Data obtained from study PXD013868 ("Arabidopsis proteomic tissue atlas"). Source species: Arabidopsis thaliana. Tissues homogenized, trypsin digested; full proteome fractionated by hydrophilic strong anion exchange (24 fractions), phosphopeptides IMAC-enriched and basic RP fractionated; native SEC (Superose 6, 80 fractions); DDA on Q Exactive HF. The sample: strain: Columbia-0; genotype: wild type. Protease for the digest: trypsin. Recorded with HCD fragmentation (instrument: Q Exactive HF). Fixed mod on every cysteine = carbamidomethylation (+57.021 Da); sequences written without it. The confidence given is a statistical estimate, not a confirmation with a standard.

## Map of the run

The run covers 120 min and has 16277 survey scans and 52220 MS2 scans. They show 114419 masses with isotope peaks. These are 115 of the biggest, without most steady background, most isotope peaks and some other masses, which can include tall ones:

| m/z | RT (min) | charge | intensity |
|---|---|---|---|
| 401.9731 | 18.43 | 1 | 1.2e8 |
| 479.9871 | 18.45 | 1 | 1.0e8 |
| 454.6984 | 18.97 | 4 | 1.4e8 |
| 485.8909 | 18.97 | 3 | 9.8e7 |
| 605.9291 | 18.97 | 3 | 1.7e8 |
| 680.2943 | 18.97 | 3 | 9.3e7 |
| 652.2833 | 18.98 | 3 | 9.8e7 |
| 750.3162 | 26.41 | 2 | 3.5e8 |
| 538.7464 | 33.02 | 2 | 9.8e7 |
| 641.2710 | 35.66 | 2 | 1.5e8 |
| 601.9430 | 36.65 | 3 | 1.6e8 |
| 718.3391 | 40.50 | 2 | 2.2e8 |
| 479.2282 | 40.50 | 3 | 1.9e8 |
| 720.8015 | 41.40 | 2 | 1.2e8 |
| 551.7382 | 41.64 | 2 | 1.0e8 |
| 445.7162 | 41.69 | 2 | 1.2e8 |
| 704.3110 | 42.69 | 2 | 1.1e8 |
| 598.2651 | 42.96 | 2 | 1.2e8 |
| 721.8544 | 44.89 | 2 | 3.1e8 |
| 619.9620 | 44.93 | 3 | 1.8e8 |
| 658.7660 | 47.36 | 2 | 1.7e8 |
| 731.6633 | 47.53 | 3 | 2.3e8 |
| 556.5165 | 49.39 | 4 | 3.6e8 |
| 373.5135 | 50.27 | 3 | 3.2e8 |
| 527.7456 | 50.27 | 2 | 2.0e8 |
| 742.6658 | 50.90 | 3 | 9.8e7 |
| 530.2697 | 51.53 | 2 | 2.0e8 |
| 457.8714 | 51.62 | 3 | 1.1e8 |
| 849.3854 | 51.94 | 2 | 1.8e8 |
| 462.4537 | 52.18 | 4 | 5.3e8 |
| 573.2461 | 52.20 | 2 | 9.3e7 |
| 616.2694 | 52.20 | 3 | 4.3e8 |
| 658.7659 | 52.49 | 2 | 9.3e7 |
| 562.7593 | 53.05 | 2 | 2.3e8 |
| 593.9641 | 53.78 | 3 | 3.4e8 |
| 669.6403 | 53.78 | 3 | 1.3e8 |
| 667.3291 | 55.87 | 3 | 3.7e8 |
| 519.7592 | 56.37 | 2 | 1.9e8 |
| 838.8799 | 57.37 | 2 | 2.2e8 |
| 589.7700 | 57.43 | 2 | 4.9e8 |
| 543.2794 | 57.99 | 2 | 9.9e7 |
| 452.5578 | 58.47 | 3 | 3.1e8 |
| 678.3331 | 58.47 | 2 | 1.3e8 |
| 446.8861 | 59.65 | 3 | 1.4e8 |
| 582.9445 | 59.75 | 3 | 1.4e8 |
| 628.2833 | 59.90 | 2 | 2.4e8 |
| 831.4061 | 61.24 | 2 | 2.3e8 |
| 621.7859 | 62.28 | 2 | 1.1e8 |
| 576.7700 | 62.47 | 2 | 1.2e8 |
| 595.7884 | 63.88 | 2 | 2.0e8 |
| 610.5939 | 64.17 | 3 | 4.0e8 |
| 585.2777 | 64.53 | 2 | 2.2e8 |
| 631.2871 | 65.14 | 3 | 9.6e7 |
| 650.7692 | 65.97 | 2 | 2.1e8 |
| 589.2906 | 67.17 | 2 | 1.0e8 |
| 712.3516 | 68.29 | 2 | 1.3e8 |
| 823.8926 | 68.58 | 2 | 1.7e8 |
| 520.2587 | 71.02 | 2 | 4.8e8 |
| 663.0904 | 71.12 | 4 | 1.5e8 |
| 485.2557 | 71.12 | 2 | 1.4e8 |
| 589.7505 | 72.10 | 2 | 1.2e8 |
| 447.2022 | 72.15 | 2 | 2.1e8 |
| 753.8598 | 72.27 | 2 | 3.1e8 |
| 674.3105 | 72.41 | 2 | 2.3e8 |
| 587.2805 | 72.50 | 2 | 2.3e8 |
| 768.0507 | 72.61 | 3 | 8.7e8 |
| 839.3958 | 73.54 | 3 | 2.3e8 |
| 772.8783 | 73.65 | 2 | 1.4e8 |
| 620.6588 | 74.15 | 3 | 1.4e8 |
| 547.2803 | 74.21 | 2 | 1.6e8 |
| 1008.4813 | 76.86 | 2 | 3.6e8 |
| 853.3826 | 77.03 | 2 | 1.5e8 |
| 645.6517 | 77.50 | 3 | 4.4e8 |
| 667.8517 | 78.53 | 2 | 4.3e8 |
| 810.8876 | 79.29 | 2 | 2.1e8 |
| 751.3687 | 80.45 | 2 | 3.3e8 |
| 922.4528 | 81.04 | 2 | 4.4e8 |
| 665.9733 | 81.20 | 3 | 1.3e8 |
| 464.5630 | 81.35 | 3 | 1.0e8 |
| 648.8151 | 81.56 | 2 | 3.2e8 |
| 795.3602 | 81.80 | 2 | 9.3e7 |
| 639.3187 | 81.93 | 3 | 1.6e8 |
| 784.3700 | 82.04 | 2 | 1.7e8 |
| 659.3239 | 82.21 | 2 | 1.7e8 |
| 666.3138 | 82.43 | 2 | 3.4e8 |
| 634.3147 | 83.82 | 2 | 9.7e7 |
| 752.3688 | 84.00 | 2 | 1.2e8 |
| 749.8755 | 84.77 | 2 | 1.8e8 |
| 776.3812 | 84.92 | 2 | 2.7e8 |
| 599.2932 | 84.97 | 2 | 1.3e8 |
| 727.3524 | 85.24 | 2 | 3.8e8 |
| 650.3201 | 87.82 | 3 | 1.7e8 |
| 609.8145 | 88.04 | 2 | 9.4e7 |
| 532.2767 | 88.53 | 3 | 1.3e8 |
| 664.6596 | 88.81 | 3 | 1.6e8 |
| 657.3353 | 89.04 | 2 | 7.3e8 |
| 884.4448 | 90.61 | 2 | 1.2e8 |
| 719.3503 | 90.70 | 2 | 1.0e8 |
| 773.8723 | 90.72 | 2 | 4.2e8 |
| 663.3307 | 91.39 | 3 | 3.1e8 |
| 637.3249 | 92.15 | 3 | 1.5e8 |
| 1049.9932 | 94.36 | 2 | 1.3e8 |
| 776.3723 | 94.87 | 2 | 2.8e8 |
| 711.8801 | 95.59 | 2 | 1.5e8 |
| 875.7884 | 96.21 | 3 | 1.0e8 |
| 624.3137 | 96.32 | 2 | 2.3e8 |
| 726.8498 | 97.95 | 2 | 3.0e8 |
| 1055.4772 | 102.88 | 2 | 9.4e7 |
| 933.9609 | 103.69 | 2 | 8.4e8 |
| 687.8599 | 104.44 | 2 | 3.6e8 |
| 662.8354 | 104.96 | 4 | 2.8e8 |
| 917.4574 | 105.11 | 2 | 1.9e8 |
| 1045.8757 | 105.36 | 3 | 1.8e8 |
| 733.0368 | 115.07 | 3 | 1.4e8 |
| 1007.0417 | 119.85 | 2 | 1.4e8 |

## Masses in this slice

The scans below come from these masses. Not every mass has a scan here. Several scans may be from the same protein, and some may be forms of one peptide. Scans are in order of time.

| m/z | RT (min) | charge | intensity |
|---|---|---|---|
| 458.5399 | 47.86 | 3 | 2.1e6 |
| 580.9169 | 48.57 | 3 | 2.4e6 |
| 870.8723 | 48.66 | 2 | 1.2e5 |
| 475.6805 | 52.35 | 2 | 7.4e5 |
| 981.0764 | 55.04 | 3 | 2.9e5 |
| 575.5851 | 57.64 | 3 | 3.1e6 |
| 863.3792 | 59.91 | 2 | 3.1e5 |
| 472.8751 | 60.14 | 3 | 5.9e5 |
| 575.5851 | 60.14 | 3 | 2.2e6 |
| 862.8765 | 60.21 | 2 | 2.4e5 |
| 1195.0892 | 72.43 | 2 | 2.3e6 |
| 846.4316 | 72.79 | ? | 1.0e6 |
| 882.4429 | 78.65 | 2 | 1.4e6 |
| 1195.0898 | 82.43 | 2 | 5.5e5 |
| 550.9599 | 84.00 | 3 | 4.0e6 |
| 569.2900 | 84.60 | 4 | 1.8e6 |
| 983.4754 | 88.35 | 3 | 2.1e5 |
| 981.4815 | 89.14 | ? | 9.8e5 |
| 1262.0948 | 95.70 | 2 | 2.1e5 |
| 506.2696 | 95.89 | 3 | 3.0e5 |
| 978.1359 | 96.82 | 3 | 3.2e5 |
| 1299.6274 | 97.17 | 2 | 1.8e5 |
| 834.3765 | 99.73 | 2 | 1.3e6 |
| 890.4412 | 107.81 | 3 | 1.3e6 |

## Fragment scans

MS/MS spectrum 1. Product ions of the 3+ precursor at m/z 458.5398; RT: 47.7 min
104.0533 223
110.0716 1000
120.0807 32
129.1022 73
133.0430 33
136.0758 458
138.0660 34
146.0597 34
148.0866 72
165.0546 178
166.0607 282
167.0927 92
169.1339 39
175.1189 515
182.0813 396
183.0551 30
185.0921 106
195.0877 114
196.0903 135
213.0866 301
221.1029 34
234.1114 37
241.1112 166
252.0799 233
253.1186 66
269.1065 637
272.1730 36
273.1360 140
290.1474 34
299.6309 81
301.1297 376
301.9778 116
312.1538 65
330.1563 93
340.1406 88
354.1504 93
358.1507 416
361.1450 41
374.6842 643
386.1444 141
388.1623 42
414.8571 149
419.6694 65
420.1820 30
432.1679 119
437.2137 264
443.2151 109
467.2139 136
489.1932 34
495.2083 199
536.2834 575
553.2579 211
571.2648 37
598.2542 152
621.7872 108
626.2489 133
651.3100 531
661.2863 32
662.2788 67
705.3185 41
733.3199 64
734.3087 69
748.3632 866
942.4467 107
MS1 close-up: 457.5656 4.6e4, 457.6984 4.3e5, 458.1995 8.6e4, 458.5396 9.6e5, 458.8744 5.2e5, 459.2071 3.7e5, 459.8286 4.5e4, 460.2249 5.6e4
Matched peaks:
104.0533 immonium M
110.0716 immonium H
120.0807 immonium F
136.0758 immonium Y
167.0927 GH-CO internal
175.1189 y1
185.0921 PD-CO internal
195.0877 GH internal
213.0866 PD internal
241.1112 a2
269.1065 b2
273.1360 HY-CO internal
290.1474 y2
301.1297 HY internal
312.1538 PDV internal
358.1507 HYG internal
374.6842 y6^2+
414.8571 y10^3+
419.6694 b7^2+
432.1679 b3
437.2137 y3
443.2151 y7^2+
489.1932 b4
495.2083 HYGH internal
536.2834 y4
553.2579 y9^2+
598.2542 a5
621.7872 y10^2+
626.2489 b5
651.3100 y5
748.3632 y6
942.4467 y8
First choice: MHYGHPDVFDR
Probability: 99%
Source protein: Callose synthase 12 (CALS12, Q9ZT82) (or a close relative)

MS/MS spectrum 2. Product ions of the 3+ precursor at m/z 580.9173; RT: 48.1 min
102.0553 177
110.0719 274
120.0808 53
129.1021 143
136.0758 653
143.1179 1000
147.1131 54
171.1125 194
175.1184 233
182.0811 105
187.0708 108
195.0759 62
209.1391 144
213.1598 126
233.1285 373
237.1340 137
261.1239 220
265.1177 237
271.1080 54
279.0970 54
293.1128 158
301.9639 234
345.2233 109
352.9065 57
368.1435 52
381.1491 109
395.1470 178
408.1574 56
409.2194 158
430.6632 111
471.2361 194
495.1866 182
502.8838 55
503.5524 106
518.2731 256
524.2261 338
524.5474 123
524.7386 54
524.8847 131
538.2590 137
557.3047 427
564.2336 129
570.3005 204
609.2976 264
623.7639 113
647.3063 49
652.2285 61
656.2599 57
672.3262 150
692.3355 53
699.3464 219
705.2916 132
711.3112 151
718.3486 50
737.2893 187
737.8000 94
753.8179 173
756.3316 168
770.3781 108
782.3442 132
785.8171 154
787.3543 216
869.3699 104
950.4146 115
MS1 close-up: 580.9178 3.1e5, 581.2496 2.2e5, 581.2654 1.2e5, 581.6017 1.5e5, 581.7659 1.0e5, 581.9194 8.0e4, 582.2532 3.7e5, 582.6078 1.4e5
Matched peaks:
102.0553 immonium E
110.0719 immonium H
136.0758 immonium Y
143.1179 a2
171.1125 b2
175.1184 y1
408.1574 PYM[+15.9949] internal
518.2731 y4-CH4SO
652.2285 PYM[+15.9949]ED internal
705.2916 y11-CH4SO^2+
711.3112 y5
718.3486 y6-CH4SO
737.2893 y11^2+
753.8179 y12-CH4SO^2+
782.3442 y6
785.8171 y12^2+
First choice: GLPYM[+15.9949]EDHAEPYM[+15.9949]R
Probability: 90%
Source protein: Chloride channel protein CLC-c (CLC-C, Q96282)
Likely co-fragmented peptide: NPYDDPDGLR, 2+, precursor 581.26. Ions: y3 345.2233, y5 557.3047, y6 672.3262, y7 787.3543, y8 950.4146

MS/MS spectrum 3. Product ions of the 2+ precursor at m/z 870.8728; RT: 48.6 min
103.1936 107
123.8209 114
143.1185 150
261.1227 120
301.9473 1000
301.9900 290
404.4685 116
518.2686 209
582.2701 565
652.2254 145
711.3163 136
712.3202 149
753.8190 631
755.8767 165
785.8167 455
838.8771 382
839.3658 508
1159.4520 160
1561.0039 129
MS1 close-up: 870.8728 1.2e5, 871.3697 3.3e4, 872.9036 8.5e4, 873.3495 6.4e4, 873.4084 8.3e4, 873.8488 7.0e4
Matched peaks:
143.1185 a2
518.2686 y4-CH4SO
582.2701 y4
652.2254 PYM[+15.9949]ED internal
711.3163 y5
753.8190 y12-CH4SO^2+
785.8167 y12^2+
838.8771 parent-CH4SO^2+
1159.4520 b10
First choice: GLPYM[+15.9949]EDHAEPYM[+15.9949]R
Probability: 60%
Source protein: Chloride channel protein CLC-c (CLC-C, Q96282), if the peptide is right

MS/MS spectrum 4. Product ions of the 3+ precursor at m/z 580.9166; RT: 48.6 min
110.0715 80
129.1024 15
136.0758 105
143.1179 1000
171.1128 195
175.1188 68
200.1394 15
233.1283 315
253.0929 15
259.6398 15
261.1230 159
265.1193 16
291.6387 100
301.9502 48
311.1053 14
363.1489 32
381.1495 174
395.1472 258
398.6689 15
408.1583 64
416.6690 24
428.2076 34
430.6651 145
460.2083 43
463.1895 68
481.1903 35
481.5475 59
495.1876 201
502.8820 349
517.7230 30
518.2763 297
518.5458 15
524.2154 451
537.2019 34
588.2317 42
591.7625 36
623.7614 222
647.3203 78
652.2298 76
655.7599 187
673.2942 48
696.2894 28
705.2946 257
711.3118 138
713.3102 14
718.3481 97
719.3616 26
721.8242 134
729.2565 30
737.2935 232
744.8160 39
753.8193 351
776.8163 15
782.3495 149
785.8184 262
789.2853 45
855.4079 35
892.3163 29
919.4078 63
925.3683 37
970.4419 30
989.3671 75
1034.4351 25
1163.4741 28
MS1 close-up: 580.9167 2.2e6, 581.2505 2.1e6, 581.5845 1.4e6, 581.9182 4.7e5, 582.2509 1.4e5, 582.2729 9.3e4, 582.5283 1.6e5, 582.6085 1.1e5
The same precursor as scan 2. Recurring here: scan 2's b2, y1, y5, y6, y11^2+ and y12^2+.
Matched peaks:
110.0715 immonium H
136.0758 immonium Y
143.1179 a2
171.1128 b2
175.1188 y1
259.6398 y4-CH4SO^2+
291.6387 y4^2+
408.1583 PYM[+15.9949] internal
428.2076 y7-CH4SO^2+
460.2083 y7^2+
517.7230 y8^2+
524.2154 y12^3+
537.2019 PYM[+15.9949]E internal
623.7614 y10-CH4SO^2+
652.2298 PYM[+15.9949]ED internal
655.7599 y10^2+
705.2946 y11-CH4SO^2+
711.3118 y5
718.3481 y6-CH4SO
737.2935 y11^2+
753.8193 y12-CH4SO^2+
776.8163 y12-H2O^2+
782.3495 y6
785.8184 y12^2+
789.2853 PYM[+15.9949]EDH internal
855.4079 y7-CH4SO
919.4078 y7
970.4419 y8-CH4SO
1034.4351 y8
1163.4741 y9
First choice: GLPYM[+15.9949]EDHAEPYM[+15.9949]R
Probability: 99%
Source protein: Chloride channel protein CLC-c (CLC-C, Q96282)

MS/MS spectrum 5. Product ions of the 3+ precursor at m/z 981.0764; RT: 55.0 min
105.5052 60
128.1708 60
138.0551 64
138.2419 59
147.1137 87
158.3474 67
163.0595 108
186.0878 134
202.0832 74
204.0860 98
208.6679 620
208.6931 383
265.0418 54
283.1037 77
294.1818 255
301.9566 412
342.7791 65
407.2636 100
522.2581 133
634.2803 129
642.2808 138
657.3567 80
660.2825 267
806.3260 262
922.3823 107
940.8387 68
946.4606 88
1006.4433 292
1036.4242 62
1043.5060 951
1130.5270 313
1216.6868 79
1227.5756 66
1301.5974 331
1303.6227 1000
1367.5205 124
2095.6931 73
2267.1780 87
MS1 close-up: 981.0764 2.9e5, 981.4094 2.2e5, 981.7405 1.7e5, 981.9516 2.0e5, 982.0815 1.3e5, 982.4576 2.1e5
Matched peaks:
147.1137 y1
186.0878 b2
202.0832 NS internal
283.1037 b3-NH3
294.1818 y2
407.2636 y3
522.2581 y9^2+
657.3567 y5
922.3823 b9
940.8387 b19-H2O^2+
946.4606 y8
1036.4242 b10
1043.5060 y9
1130.5270 y10
1227.5756 y11-NH3
1301.5974 y12
1367.5205 b13
First choice: NANGGNHQENSDESGEGNSPSSDSYLFK
Probability: 90%
Source protein: hypothetical protein (AT9943_LOCUS17986, A0A7G2F4S9)

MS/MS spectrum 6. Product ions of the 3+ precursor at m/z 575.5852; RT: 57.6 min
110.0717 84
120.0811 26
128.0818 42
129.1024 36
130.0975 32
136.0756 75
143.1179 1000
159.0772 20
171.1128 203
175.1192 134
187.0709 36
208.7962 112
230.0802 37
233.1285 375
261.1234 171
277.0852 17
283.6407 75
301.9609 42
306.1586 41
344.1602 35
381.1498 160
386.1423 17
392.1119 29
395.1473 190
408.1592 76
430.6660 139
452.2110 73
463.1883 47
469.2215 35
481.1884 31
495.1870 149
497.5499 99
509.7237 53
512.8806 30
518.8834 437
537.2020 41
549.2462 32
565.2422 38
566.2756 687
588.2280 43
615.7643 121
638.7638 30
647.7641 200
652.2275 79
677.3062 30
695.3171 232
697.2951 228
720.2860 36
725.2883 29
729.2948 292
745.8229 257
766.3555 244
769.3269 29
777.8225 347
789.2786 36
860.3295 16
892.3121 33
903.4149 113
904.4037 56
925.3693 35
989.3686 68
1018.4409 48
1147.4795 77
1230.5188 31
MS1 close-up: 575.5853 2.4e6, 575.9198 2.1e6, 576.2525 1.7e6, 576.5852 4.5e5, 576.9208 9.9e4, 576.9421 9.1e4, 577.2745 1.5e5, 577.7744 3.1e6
Compared with scan 4, this peptide measures about 15.99 Da lighter. Shared peaks include that scan's b2 and y1. Moved by the same mass, divided by the ion's charge: that scan's y4^2+ to 283.6407, y5 to 695.3171, y6 to 766.3555, y7 to 903.4149, y7^2+ to 452.2110.
Matched peaks:
110.0717 immonium H
136.0756 immonium Y
143.1179 a2
171.1128 b2
175.1192 y1
233.1285 PY-CO internal
261.1234 PY internal
277.0852 M[+15.9949]E internal
283.6407 y4^2+
306.1586 y2
392.1119 M[+15.9949]ED internal
408.1592 PYM[+15.9949] internal
452.2110 y7^2+
469.2215 y3
509.7237 y8^2+
518.8834 y12^3+
537.2020 PYM[+15.9949]E internal
549.2462 y4-NH3
565.2422 y9-H2O^2+
566.2756 y4
615.7643 y10-CH4SO^2+
638.7638 y10-H2O^2+
647.7641 y10^2+
652.2275 PYM[+15.9949]ED internal
677.3062 y5-H2O
695.3171 y5
697.2951 y11-CH4SO^2+
720.2860 y11-H2O^2+
729.2948 y11^2+
745.8229 y12-CH4SO^2+
766.3555 y6
777.8225 y12^2+
903.4149 y7
1018.4409 y8
1147.4795 y9
1230.5188 y10-CH4SO
First choice: GLPYM[+15.9949]EDHAEPYMR
Probability: 99%
Source protein: Chloride channel protein CLC-c (CLC-C, Q96282)

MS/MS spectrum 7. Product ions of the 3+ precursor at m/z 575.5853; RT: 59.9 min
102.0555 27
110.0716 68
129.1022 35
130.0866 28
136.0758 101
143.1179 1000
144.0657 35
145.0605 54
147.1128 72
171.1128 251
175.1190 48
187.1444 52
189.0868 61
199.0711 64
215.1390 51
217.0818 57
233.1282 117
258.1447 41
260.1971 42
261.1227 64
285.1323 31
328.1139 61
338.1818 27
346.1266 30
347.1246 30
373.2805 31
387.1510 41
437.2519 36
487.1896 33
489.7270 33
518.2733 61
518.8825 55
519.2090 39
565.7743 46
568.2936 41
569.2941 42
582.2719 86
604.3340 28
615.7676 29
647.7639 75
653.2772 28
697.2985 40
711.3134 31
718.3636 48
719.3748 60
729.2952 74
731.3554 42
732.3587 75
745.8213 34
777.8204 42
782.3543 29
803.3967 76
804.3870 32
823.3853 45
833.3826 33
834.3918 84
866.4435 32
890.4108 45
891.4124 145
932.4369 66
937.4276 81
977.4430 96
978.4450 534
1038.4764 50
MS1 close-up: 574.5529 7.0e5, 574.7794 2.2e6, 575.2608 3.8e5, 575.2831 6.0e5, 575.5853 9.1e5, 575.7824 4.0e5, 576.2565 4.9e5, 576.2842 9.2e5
Same precursor as scan 6, but 2 min later. A modification may sit on another residue here, which would move the fragments between the two sites. Recurring here: that scan's b2, y1, y10^2+, y11^2+, y12^2+ and y12^3+.
Matched peaks:
102.0555 immonium E
110.0716 immonium H
136.0758 immonium Y
143.1179 a2
171.1128 b2
175.1190 y1
518.2733 y4-CH4SO
518.8825 y12^3+
582.2719 y4
615.7676 y10-CH4SO^2+
647.7639 y10^2+
697.2985 y11-CH4SO^2+
711.3134 y5
729.2952 y11^2+
745.8213 y12-CH4SO^2+
777.8204 y12^2+
782.3543 y6
First choice: GLPYMEDHAEPYM[+15.9949]R
Probability: 99%
Source protein: Chloride channel protein CLC-c (CLC-C, Q96282)
Likely co-fragmented peptide: GISGDDDDLLK, 2+, precursor 574.28. Ions: y1 147.1128, b3 258.1447, y2 260.1971, y3 373.2805, y6 718.3636, y8 890.4108, y9 977.4430

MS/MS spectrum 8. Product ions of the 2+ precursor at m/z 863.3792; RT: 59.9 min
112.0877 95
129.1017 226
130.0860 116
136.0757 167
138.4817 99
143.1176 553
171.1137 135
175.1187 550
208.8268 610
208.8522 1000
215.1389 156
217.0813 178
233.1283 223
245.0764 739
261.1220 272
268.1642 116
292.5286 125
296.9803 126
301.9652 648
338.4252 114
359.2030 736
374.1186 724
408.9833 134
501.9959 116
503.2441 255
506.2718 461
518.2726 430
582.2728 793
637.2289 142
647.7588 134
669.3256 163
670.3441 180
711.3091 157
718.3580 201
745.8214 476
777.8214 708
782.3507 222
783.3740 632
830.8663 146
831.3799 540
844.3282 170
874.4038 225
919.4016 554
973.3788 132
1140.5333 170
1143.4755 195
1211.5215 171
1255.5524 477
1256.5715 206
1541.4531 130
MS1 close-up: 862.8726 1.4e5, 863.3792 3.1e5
Matched peaks:
112.0877 immonium R-NH3
136.0757 immonium Y
143.1176 a2
171.1137 b2
175.1187 y1
268.1642 b3
518.2726 y4-CH4SO
582.2728 y4
647.7588 y10^2+
711.3091 y5
745.8214 y12-CH4SO^2+
777.8214 y12^2+
782.3507 y6
919.4016 y7
1143.4755 b10
First choice: GLPYMEDHAEPYM[+15.9949]R as its M+1 isotope
Probability: 98%
Source protein: Chloride channel protein CLC-c (CLC-C, Q96282)

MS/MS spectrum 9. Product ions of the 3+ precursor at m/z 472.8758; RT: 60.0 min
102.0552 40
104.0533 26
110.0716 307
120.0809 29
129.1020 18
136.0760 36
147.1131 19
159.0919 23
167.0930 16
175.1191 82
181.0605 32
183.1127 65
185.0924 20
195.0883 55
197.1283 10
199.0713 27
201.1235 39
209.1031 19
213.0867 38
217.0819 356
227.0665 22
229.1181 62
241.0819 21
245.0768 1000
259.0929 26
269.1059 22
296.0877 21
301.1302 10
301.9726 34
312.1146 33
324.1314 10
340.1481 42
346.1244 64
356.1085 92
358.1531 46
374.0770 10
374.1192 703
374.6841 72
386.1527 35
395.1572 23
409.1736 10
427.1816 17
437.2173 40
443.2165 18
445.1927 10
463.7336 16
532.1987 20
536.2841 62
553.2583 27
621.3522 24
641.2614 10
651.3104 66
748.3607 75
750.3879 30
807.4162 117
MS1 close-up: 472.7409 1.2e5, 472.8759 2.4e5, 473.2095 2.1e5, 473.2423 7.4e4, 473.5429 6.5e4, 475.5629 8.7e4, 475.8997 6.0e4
Compared with scan 1, this peptide measures about 43.01 Da heavier. Recurring here: scan 1's y1, y3, y4, y5, y6, y6^2+, y7^2+ and y9^2+. Moved by the same mass: scan 1's b2 to 312.1146, b4 to 532.1987.
Matched peaks:
104.0533 immonium M
110.0716 immonium H
120.0809 immonium F
136.0760 immonium Y
175.1191 y1
312.1146 b2
358.1531 HYG internal
374.6841 y6^2+
437.2173 y3
443.2165 y7^2+
532.1987 b4
536.2841 y4
553.2583 y9^2+
651.3104 y5
748.3607 y6
First choice: [+43.0058]-MHYGHPDVFDR
Probability: 65%
Source protein: Callose synthase 12 (CALS12, Q9ZT82) (or a close relative), if the peptide is right

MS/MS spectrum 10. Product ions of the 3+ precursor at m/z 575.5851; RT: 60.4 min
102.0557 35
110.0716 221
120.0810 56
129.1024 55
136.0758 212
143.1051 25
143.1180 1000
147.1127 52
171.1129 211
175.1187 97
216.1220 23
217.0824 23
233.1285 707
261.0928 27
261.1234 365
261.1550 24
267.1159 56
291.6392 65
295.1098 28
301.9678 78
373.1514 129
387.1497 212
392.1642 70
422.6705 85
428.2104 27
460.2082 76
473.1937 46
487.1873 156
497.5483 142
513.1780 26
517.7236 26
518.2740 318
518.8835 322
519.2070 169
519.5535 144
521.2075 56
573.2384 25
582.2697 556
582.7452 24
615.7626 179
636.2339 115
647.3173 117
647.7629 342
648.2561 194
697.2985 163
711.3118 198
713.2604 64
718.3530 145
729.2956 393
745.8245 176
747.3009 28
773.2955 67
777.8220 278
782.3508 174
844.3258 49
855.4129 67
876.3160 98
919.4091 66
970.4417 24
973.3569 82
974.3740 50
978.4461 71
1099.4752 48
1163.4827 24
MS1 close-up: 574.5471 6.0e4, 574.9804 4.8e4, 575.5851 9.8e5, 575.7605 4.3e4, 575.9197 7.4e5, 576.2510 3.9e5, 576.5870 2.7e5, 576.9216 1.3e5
Same precursor as scan 6, but 3 min later. A modification may sit on another residue here, which would move the fragments between the two sites. The peaks in common include scan 6's b2, y1, y10^2+, y11^2+, y12^2+ and y12^3+.
Matched peaks:
102.0557 immonium E
110.0716 immonium H
136.0758 immonium Y
143.1180 a2
171.1129 b2
175.1187 y1
233.1285 PY-CO internal
261.0928 ME internal
261.1234 PY internal
267.1159 YM-CO internal
291.6392 y4^2+
295.1098 YM internal
392.1642 PYM internal
428.2104 y7-CH4SO^2+
460.2082 y7^2+
513.1780 MEDH internal
517.7236 y8^2+
518.2740 y4-CH4SO
518.8835 y12^3+
521.2075 PYME internal
573.2384 y9-H2O^2+
582.2697 y4
615.7626 y10-CH4SO^2+
636.2339 PYMED internal
647.3173 y5-CH4SO
647.7629 y10^2+
697.2985 y11-CH4SO^2+
711.3118 y5
718.3530 y6-CH4SO
729.2956 y11^2+
745.8245 y12-CH4SO^2+
773.2955 PYMEDH internal
777.8220 y12^2+
782.3508 y6
855.4129 y7-CH4SO
919.4091 y7
970.4417 y8-CH4SO
1099.4752 y9-CH4SO
1163.4827 y9
First choice: GLPYMEDHAEPYM[+15.9949]R
Probability: 99%
Source protein: Chloride channel protein CLC-c (CLC-C, Q96282)

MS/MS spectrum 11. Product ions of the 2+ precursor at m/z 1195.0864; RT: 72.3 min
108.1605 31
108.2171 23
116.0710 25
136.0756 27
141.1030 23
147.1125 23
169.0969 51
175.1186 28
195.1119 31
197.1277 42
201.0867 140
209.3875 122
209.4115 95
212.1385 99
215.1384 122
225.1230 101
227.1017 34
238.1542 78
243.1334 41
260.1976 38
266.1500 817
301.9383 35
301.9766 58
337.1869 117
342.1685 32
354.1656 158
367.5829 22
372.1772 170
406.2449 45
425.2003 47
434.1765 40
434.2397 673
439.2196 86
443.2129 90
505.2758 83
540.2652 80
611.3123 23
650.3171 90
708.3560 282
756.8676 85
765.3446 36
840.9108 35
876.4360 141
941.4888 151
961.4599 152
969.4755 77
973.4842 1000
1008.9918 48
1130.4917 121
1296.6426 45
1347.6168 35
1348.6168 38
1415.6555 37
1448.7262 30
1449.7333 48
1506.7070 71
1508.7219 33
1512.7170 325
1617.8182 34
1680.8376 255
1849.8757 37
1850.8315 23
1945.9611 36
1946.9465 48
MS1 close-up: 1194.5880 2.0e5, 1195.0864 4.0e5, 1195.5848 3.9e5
Matched peaks:
141.1030 AP-CO internal
147.1125 y1
169.0969 AP internal
195.1119 PP internal
197.1277 PV internal
201.0867 EA internal
215.1384 a2
225.1230 b2-H2O
227.1017 EP internal
243.1334 b2
260.1976 y2
266.1500 APP internal
337.1869 APPA internal
354.1656 b3-H2O
372.1772 b3
425.2003 b4-H2O
434.2397 PPAPA internal
443.2129 b4
540.2652 b5
650.3171 y5
708.3560 b7
756.8676 y13^2+
765.3446 y6
840.9108 y15^2+
876.4360 b9
961.4599 y8
973.4842 b10
1008.9918 y19^2+
1415.6555 y12
1448.7262 y13-CH4SO
1449.7333 y13-CH4SO isotope
1512.7170 y13
1680.8376 y15
1945.9611 y18
First choice: EIEAPPAPAPPVEEPVDM[+15.9949]NEIK as its M+1 isotope
Probability: 99%
Source protein: Probable clathrin assembly protein At4g32285 (At4g32285, Q8S9J8)

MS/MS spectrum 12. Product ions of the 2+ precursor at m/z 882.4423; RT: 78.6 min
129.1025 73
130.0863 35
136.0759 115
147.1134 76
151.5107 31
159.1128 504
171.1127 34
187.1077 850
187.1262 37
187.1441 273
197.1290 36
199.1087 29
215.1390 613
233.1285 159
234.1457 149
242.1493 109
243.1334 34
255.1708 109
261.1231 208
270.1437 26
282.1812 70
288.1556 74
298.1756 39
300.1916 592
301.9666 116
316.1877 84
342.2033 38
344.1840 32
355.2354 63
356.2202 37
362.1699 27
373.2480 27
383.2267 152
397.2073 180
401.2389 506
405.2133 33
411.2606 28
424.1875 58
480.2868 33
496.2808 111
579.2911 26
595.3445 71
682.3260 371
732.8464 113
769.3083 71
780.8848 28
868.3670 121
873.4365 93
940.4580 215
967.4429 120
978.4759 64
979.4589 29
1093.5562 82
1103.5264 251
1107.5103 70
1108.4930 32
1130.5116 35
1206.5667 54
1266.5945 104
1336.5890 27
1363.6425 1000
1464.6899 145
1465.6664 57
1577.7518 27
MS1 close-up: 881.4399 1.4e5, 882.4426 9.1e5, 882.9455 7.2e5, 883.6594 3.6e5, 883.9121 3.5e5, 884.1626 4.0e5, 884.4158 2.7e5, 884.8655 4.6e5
Matched peaks:
129.1025 y1-H2O
130.0863 y1-NH3
136.0759 immonium Y
147.1134 y1
159.1128 a2
171.1127 TP-CO internal
187.1077 b2
187.1441 LT-CO internal
197.1290 LT-H2O internal
199.1087 TP internal
215.1390 LT internal
233.1285 PY-CO internal
234.1457 y2
261.1231 PY internal
282.1812 b3-H2O
300.1916 b3
362.1699 TPY internal
383.2267 b4-H2O
397.2073 y3
401.2389 b4
411.2606 VLTP internal
424.1875 PYY internal
480.2868 b5-H2O
496.2808 y4
595.3445 y5
682.3260 y11^2+
732.8464 y12^2+
769.3083 PYYSEE internal
780.8848 y13-NH3^2+
873.4365 parent-H2O^2+
940.4580 y8
1103.5264 y9
1266.5945 y10
1363.6425 y11
1464.6899 y12
1577.7518 y13
First choice: SVLTPYYSEEVVYSK
Probability: 99%
Source protein: Callose synthase 12 (CALS12, Q9ZT82)

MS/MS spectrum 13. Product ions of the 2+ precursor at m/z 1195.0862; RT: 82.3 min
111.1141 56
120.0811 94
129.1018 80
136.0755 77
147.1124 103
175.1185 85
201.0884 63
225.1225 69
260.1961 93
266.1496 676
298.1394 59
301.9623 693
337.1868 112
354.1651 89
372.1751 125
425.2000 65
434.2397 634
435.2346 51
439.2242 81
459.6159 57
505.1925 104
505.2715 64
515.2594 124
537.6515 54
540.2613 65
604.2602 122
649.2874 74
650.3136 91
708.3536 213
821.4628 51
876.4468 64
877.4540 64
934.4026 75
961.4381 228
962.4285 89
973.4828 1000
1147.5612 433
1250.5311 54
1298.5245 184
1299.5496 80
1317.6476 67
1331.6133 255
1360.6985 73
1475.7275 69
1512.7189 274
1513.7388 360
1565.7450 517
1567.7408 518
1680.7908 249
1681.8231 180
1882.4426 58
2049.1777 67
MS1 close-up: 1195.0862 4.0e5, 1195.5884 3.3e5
Matched peaks:
129.1018 y1-H2O
147.1124 y1
225.1225 b2-H2O
260.1961 y2
266.1496 APP internal
298.1394 EAP internal
337.1868 APPA internal
354.1651 b3-H2O
372.1751 b3
425.2000 b4-H2O
434.2397 PPAPA internal
540.2613 b5
650.3136 y5
708.3536 b7
876.4468 b9
877.4540 b9 isotope
973.4828 b10
1512.7189 y13
1565.7450 y14-H2O
1680.7908 y15
First choice: EIEAPPAPAPPVEEPVDM[+15.9949]NEIK as its M+1 isotope
Probability: 90%
Source protein: Probable clathrin assembly protein At4g32285 (At4g32285, Q8S9J8)

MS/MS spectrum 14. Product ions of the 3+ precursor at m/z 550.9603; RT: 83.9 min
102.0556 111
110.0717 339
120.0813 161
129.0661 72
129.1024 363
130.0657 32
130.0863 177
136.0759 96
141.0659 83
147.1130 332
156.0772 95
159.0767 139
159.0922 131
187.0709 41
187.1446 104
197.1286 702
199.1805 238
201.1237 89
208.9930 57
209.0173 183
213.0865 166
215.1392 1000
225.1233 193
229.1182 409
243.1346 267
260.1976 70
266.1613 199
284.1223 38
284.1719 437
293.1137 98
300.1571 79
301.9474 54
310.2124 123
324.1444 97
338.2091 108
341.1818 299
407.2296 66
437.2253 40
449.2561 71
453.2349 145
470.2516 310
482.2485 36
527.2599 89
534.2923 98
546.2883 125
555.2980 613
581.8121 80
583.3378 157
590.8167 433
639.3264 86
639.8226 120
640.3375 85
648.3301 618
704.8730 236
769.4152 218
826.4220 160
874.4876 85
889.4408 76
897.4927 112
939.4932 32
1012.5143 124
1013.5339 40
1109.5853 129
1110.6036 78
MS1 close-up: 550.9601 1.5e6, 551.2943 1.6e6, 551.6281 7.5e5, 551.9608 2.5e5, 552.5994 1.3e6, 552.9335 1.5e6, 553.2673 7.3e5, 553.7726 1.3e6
Matched peaks:
102.0556 a1
110.0717 immonium H
129.1024 y1-H2O
130.0863 y1-NH3
147.1130 y1
159.0767 DA-CO internal
159.0922 immonium W
187.0709 DA internal
201.1237 ID-CO internal
213.0865 PD internal
215.1392 a2
225.1233 b2-H2O
229.1182 ID internal
243.1346 b2
266.1613 y2-H2O
284.1223 DAP internal
284.1719 y2
300.1571 IDA internal
324.1444 WH internal
338.2091 b3-H2O
341.1818 PDK internal
449.2561 y6^2+
453.2349 b4-H2O
470.2516 y3
527.2599 PDKW internal
546.2883 y8-H2O^2+
555.2980 y8^2+
581.8121 y9-H2O^2+
583.3378 y4
590.8167 y9^2+
639.8226 y10-NH3^2+
648.3301 y10^2+
704.8730 y11^2+
769.4152 y5
826.4220 PDKWLW internal
1109.5853 y8
First choice: ELIDAPDKWLWHK
Probability: 99%
Source protein: Callose synthase 12 (CALS12, Q9ZT82)

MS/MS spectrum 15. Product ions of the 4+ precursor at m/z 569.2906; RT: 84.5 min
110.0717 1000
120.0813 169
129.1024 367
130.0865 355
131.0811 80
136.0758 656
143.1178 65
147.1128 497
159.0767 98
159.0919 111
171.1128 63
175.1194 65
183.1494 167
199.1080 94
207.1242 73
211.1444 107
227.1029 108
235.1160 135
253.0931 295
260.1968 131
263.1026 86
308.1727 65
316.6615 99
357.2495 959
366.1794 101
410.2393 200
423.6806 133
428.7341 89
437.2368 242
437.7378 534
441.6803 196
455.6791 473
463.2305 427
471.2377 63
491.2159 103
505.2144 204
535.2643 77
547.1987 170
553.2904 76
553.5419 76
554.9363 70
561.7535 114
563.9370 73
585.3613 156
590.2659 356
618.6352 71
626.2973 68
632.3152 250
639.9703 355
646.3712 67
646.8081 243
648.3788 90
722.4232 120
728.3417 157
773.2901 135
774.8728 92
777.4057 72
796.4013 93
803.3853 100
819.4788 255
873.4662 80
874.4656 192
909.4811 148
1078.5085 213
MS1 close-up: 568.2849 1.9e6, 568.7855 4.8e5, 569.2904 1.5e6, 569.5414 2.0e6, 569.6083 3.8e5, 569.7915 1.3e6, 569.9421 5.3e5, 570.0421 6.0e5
Matched peaks:
110.0717 immonium H
120.0813 immonium F
129.1024 y1-H2O
130.0865 y1-NH3
136.0758 immonium Y
143.1178 LG-CO internal
147.1128 y1
171.1128 LG internal
183.1494 PL-CO internal
199.1080 PE-CO internal
211.1444 PL internal
227.1029 PE internal
253.0931 b2
260.1968 y2
263.1026 DF internal
357.2495 y3
366.1794 EHV internal
410.2393 y7^2+
455.6791 b7^2+
463.2305 PEHV internal
505.2144 b8^2+
547.1987 b4
553.2904 parent-CH4SO^4+
553.5419 parent-CH4SO^4+ isotope
561.7535 b9^2+
563.9370 b14^3+
585.3613 y5
590.2659 b10^2+
639.9703 b16^3+
646.8081 b11^2+
722.4232 y6
728.3417 b12^2+
773.2901 b6
819.4788 y7
First choice: HDFM[+15.9949]PEHVLGLYPHIDPLK
Probability: 99%
Source protein: Chloride channel protein CLC-c (CLC-C, Q96282)

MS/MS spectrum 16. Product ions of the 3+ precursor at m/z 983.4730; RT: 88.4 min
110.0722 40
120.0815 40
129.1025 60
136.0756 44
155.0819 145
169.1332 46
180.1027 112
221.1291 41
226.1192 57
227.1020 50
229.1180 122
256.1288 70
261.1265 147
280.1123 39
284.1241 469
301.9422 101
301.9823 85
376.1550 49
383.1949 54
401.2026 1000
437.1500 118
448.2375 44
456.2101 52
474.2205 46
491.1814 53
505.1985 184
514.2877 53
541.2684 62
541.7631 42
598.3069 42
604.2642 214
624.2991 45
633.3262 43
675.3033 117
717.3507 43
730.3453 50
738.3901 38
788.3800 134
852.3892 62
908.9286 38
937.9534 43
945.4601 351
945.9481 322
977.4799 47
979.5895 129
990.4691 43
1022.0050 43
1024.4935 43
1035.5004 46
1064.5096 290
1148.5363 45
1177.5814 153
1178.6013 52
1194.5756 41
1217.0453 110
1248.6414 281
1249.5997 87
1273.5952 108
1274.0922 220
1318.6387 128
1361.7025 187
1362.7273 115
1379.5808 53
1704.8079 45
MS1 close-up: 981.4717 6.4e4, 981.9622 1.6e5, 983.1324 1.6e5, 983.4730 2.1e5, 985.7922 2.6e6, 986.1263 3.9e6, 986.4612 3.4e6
Matched peaks:
110.0722 immonium H
136.0756 immonium Y
229.1180 y2-H2O
284.1241 PGE internal
383.1949 y4-H2O
401.2026 y4
448.2375 b8^2+
514.2877 y5
541.2684 b10^2+
624.2991 b5
633.3262 b12^2+
852.3892 b15^2+
908.9286 b16^2+
1024.4935 b9
1035.5004 b19^2+
1064.5096 b10-NH3
1177.5814 b11-NH3
1217.0453 b22^2+
1273.5952 b23^2+
1274.0922 b23^2+ isotope
First choice: RCVAHLTGEGIAYCDLGPVDTM[+15.9949]LPGEV as its M+2 isotope
Probability: 90%
Source protein: Malate dehydrogenase [NADP], chloroplastic (At5g58330, Q8H1E2)

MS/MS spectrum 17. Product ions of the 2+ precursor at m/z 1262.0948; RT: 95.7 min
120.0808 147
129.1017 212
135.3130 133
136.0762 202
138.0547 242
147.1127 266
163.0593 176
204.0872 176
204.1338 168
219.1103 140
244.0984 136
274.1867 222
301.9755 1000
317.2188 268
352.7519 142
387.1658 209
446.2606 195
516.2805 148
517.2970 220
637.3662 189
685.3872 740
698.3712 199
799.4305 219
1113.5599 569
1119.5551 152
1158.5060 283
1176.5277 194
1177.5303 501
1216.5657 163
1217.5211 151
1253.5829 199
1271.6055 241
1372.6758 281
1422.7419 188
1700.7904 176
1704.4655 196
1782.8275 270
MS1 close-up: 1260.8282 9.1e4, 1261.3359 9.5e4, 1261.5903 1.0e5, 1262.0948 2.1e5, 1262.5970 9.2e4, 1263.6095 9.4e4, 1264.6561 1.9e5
Matched peaks:
120.0808 immonium F
129.1017 y1-H2O
147.1127 y1
204.1338 y2
317.2188 y3
387.1658 b3
446.2606 y4
517.2970 y5
685.3872 y7
799.4305 y8
1113.5599 y10
1372.6758 y13
First choice: WEAFSSDNNVTSAWQNPAAELGK as its M+1 isotope
Probability: 85%
Source protein: Probable clathrin assembly protein At4g32285 (At4g32285, Q8S9J8)

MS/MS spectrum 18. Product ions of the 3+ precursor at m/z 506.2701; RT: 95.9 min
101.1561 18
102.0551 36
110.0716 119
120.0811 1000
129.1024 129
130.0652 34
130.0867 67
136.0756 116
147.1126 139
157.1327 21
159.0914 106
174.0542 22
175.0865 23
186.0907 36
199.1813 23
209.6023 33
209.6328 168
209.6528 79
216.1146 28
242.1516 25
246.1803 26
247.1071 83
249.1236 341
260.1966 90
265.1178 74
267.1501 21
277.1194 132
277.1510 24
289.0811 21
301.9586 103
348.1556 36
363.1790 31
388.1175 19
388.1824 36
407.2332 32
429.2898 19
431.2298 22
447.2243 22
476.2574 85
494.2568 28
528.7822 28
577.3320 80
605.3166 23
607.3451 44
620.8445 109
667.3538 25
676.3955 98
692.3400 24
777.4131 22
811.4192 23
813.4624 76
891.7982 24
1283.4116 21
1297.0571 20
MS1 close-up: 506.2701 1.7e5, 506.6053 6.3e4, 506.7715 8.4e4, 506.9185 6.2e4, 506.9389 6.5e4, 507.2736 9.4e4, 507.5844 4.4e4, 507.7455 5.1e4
Matched peaks:
102.0551 immonium E
129.1024 b2^2+
130.0867 y1-NH3
147.1126 y1
260.1966 y2
267.1501 y5^2+
First choice: KKLAEENNGADSIK
Probability: 85%
Source protein: Phototropic-responsive NPH3 family protein NPY2 (NPY2, O80970)

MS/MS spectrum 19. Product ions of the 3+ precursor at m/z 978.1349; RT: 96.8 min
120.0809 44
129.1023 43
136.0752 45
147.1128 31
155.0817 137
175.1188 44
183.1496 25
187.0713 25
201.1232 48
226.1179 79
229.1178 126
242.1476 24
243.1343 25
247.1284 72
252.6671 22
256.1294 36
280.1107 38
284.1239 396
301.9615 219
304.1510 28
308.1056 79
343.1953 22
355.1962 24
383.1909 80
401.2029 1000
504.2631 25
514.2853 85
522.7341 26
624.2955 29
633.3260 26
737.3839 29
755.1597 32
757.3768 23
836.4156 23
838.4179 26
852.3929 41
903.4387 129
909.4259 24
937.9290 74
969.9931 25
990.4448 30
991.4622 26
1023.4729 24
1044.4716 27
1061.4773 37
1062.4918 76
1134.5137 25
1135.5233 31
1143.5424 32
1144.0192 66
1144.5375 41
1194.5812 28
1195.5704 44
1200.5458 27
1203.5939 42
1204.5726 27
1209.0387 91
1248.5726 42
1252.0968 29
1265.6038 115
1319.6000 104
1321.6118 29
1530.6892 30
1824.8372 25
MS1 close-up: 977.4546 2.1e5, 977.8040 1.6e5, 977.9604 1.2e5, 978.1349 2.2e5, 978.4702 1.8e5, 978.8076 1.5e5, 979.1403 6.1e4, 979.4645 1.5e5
Matched peaks:
136.0752 immonium Y
155.0817 GP internal
187.0713 GE internal
229.1178 y2-H2O
242.1476 GIA internal
247.1284 y2
284.1239 PGE internal
304.1510 y3
383.1909 y4-H2O
401.2029 y4
514.2853 y5
624.2955 b5
633.3260 b12^2+
737.3839 b6
852.3929 b15^2+
1134.5137 b21-H2O^2+
1143.5424 b21^2+
1194.5812 b11
1200.5458 b22-NH3^2+
1209.0387 b22^2+
1265.6038 b23^2+
First choice: RCVAHLTGEGIAYCDLGPVDTMLPGEV as its M+2 isotope
Probability: 90%
Source protein: Malate dehydrogenase [NADP], chloroplastic (At5g58330, Q8H1E2)

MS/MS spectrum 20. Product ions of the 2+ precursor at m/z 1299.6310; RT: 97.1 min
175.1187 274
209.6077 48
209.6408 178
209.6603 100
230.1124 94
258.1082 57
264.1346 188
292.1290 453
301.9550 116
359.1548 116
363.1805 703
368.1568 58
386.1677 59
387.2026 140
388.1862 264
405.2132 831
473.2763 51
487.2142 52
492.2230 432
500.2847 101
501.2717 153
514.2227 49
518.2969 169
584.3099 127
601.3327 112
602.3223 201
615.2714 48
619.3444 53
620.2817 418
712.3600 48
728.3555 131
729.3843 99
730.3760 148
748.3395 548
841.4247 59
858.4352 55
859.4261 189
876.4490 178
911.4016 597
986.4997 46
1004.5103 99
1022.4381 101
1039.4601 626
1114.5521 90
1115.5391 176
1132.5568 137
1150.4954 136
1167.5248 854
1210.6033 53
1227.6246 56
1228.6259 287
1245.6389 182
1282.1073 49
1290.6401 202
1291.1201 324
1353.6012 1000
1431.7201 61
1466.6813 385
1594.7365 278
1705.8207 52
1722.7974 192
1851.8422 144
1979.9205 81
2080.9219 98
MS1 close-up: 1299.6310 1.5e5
Matched peaks:
175.1187 y1
230.1124 TQ internal
258.1082 QE internal
264.1346 a2
292.1290 b2
359.1548 TQE internal
363.1805 y3
368.1568 QEQ-H2O internal
386.1677 QEQ internal
387.2026 b3-H2O
388.1862 b3-NH3
405.2132 b3
487.2142 TQEQ internal
492.2230 y4
500.2847 b4-H2O
501.2717 b4-NH3
514.2227 QEQQ internal
518.2969 b4
601.3327 b5-H2O
602.3223 b5-NH3
619.3444 b5
620.2817 y5
730.3760 b6-NH3
748.3395 y6
858.4352 b7-H2O
859.4261 b7-NH3
876.4490 b7
911.4016 y7
986.4997 b8-H2O
1004.5103 b8
1022.4381 y8-NH3
1039.4601 y8
1114.5521 b9-H2O
1115.5391 b9-NH3
1132.5568 b9
1150.4954 y9-NH3
1167.5248 y9
1227.6246 b10-H2O
1228.6259 b10-NH3
1245.6389 b10
1291.1201 parent-NH3^2+
1353.6012 y10
1431.7201 b11
1466.6813 y11
1594.7365 y12
1722.7974 y13
1851.8422 y14
First choice: QYLLTQEQQLWQQYQQEGMR
Probability: 99%
Source protein: Probable clathrin assembly protein At4g32285 (At4g32285, Q8S9J8)

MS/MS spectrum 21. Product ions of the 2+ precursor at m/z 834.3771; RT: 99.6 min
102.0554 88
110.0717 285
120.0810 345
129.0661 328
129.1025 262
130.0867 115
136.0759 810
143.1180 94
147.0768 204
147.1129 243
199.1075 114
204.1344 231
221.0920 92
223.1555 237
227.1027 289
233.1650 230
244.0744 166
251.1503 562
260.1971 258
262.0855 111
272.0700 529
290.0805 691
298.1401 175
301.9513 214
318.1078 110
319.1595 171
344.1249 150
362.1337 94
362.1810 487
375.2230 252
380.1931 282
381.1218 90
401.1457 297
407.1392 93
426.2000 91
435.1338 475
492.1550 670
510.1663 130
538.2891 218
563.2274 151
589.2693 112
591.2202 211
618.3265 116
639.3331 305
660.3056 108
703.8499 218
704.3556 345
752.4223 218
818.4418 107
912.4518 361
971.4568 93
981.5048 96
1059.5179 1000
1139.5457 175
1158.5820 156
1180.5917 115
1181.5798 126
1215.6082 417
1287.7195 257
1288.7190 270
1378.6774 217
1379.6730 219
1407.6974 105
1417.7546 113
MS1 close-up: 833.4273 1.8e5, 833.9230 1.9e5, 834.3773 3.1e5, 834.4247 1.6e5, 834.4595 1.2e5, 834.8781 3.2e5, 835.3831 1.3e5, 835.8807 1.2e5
Matched peaks:
102.0554 a1
120.0810 immonium F
129.1025 y1-H2O
130.0867 y1-NH3
136.0759 immonium Y
147.1129 y1
221.0920 YG internal
260.1971 y2
262.0855 a2
272.0700 b2-H2O
290.0805 b2
375.2230 y3
381.1218 CYG internal
435.1338 b3-H2O
492.1550 b4-H2O
510.1663 b4
538.2891 y4
591.2202 b5-H2O
639.3331 y5
752.4223 y6
912.4518 y7
1059.5179 y8
1158.5820 y9
1215.6082 y10
1378.6774 y11
1379.6730 y11 isotope
First choice: ECYGVFCLTYDLK
Probability: 99%
Source protein: Malate dehydrogenase [NADP], chloroplastic (At5g58330, Q8H1E2)
Likely co-fragmented peptide: LFPEAQYSIWIDGK, 2+, precursor 833.92. Ions: y2 204.1344, y3 319.1595, y5 618.3265, y7 818.4418, y8 981.5048

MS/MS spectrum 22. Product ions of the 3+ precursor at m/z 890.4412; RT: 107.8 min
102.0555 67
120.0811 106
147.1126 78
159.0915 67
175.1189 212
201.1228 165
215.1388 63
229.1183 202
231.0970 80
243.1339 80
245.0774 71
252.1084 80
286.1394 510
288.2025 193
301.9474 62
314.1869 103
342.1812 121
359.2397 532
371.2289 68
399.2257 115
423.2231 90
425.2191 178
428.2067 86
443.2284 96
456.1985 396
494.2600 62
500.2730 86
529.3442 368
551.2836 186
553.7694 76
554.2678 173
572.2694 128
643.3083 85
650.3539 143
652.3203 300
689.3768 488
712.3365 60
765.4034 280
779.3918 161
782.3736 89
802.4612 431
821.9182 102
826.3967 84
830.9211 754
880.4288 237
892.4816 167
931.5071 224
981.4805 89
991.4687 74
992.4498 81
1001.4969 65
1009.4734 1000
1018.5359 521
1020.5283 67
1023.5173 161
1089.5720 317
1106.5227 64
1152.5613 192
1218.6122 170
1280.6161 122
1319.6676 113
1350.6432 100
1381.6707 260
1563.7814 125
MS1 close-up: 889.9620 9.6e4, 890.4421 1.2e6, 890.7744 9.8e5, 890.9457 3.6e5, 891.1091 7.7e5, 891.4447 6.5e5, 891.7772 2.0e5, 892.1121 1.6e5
Matched peaks:
102.0555 immonium E
120.0811 immonium F
175.1189 y1
201.1228 ID-CO internal
215.1388 EL-CO internal
229.1183 ID internal
231.0970 TE internal
243.1339 EL internal
245.0774 DE internal
252.1084 b2
288.2025 y2
342.1812 PPF internal
359.2397 y3
428.2067 a4
443.2284 PPFT internal
456.1985 b4
529.3442 y5
553.7694 b10^2+
572.2694 PPFTE internal
643.3083 PPFTEA internal
652.3203 b6
689.3768 y6
765.4034 b7
802.4612 y7
821.9182 y15-H2O^2+
826.3967 b15^2+
830.9211 y15^2+
880.4288 b8
931.5071 y8
981.4805 a9
991.4687 b9-H2O
992.4498 b9-NH3
1001.4969 y9-NH3
1009.4734 b9
1018.5359 y9
1089.5720 y10
1106.5227 b10
1218.6122 y11
1319.6676 y12
1350.6432 b12
1563.7814 y14
First choice: HNGFPVIDEPPFTEASELCGIALR
Probability: 99%
Source protein: Chloride channel protein CLC-c (CLC-C, Q96282)

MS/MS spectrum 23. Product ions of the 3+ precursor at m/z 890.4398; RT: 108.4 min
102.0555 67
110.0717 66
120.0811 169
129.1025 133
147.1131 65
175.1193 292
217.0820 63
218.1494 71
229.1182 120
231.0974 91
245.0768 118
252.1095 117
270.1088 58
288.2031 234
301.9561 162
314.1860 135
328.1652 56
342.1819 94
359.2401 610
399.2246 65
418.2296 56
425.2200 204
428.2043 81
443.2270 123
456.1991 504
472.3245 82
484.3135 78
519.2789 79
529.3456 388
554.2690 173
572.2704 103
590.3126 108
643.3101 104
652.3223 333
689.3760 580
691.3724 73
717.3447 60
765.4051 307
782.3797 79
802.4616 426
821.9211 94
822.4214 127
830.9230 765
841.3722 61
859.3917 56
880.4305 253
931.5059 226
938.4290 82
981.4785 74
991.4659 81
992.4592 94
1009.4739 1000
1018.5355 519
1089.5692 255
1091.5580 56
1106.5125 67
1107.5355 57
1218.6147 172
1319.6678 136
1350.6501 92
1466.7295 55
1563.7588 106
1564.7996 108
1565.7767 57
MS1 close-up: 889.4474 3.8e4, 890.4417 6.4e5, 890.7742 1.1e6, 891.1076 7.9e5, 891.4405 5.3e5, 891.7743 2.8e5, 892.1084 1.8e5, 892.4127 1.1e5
The same precursor as scan 22. Recurring here: scan 22's y6, y7, y8, y9, y10, y11, y12 and y15^2+.
Matched peaks:
102.0555 immonium E
110.0717 immonium H
120.0811 immonium F
175.1193 y1
217.0820 SE internal
229.1182 ID internal
231.0974 TE internal
245.0768 DE internal
252.1095 b2
288.2031 y2
342.1819 PPF internal
359.2401 y3
428.2043 a4
443.2270 PPFT internal
456.1991 b4
472.3245 y4
529.3456 y5
572.2704 PPFTE internal
643.3101 PPFTEA internal
652.3223 b6
689.3760 y6
717.3447 b13-H2O^2+
765.4051 b7
802.4616 y7
821.9211 y15-H2O^2+
822.4214 y15-H2O^2+ isotope
830.9230 y15^2+
880.4305 b8
931.5059 y8
981.4785 a9
991.4659 b9-H2O
1009.4739 b9
1018.5355 y9
1089.5692 y10
1218.6147 y11
1319.6678 y12
1350.6501 b12
1466.7295 y13
First choice: HNGFPVIDEPPFTEASELCGIALR
Probability: 99%
Source protein: Chloride channel protein CLC-c (CLC-C, Q96282)

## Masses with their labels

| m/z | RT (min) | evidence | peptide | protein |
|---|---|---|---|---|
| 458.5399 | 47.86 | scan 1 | MHYGHPDVFDR | CALS12 (or a close relative) |
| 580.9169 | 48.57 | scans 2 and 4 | GLPYM[+15.9949]EDHAEPYM[+15.9949]R | CLC-C |
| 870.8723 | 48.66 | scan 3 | GLPYM[+15.9949]EDHAEPYM[+15.9949]R (uncertain) | CLC-C, if the peptide is right |
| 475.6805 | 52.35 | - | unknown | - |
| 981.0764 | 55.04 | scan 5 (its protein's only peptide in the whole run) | NANGGNHQENSDESGEGNSPSSDSYLFK | hypothetical protein (A0A7G2F4S9) (rests on one peptide) |
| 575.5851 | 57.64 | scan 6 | GLPYM[+15.9949]EDHAEPYMR | CLC-C |
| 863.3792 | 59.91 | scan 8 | GLPYMEDHAEPYM[+15.9949]R as its M+1 isotope | CLC-C |
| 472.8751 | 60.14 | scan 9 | [+43.0058]-MHYGHPDVFDR (uncertain) | CALS12 (or a close relative), if the peptide is right |
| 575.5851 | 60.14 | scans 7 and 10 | GLPYMEDHAEPYM[+15.9949]R | CLC-C |
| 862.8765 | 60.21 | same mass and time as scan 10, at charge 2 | GLPYMEDHAEPYM[+15.9949]R | CLC-C |
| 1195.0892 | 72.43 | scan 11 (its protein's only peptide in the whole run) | EIEAPPAPAPPVEEPVDM[+15.9949]NEIK as its M+1 isotope | At4g32285 (rests on one peptide) |
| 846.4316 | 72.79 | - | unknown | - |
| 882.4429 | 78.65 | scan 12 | SVLTPYYSEEVVYSK | CALS12 |
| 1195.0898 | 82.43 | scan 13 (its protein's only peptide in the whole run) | EIEAPPAPAPPVEEPVDM[+15.9949]NEIK as its M+1 isotope | At4g32285 (rests on one peptide) |
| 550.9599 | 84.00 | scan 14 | ELIDAPDKWLWHK | CALS12 |
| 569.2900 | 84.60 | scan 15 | HDFM[+15.9949]PEHVLGLYPHIDPLK | CLC-C |
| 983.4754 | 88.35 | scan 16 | RCVAHLTGEGIAYCDLGPVDTM[+15.9949]LPGEV as its M+2 isotope | At5g58330 |
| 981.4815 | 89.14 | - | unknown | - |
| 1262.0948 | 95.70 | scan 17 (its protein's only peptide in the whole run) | WEAFSSDNNVTSAWQNPAAELGK as its M+1 isotope | At4g32285 (rests on one peptide) |
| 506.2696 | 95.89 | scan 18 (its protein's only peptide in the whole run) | KKLAEENNGADSIK | NPY2 (rests on one peptide) |
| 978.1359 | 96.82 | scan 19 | RCVAHLTGEGIAYCDLGPVDTMLPGEV as its M+2 isotope | At5g58330 |
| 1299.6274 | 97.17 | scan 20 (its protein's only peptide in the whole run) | QYLLTQEQQLWQQYQQEGMR | At4g32285 (rests on one peptide) |
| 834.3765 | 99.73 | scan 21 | ECYGVFCLTYDLK | At5g58330 |
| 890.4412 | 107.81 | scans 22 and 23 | HNGFPVIDEPPFTEASELCGIALR | CLC-C |

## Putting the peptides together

- Scans 1, 12 and 14: 3 peptides of Callose synthase 12 (CALS12, Q9ZT82). These scans cover residues 705-717, 911-925 and 1246-1256 of its 1780 residues. 1 of the peptides could also come from a close relative. Scan 9 may belong here too.
- Scans 2, 4, 6, 7, 8, 10, 15, 22 and 23: 3 peptides of Chloride channel protein CLC-c (CLC-C, Q96282). These scans cover residues 582-595, 628-651 and 761-779 of its 779 residues. Scan 3 may belong here too.
- Scans 11, 13, 17 and 20: 3 peptides of Probable clathrin assembly protein At4g32285 (At4g32285, Q8S9J8). These scans cover residues 367-388, 449-471 and 578-597 of its 635 residues.
- Scans 16, 19 and 21: 2 peptides of Malate dehydrogenase [NADP], chloroplastic (At5g58330, Q8H1E2). These scans cover residues 76-88 and 417-443 of its 443 residues.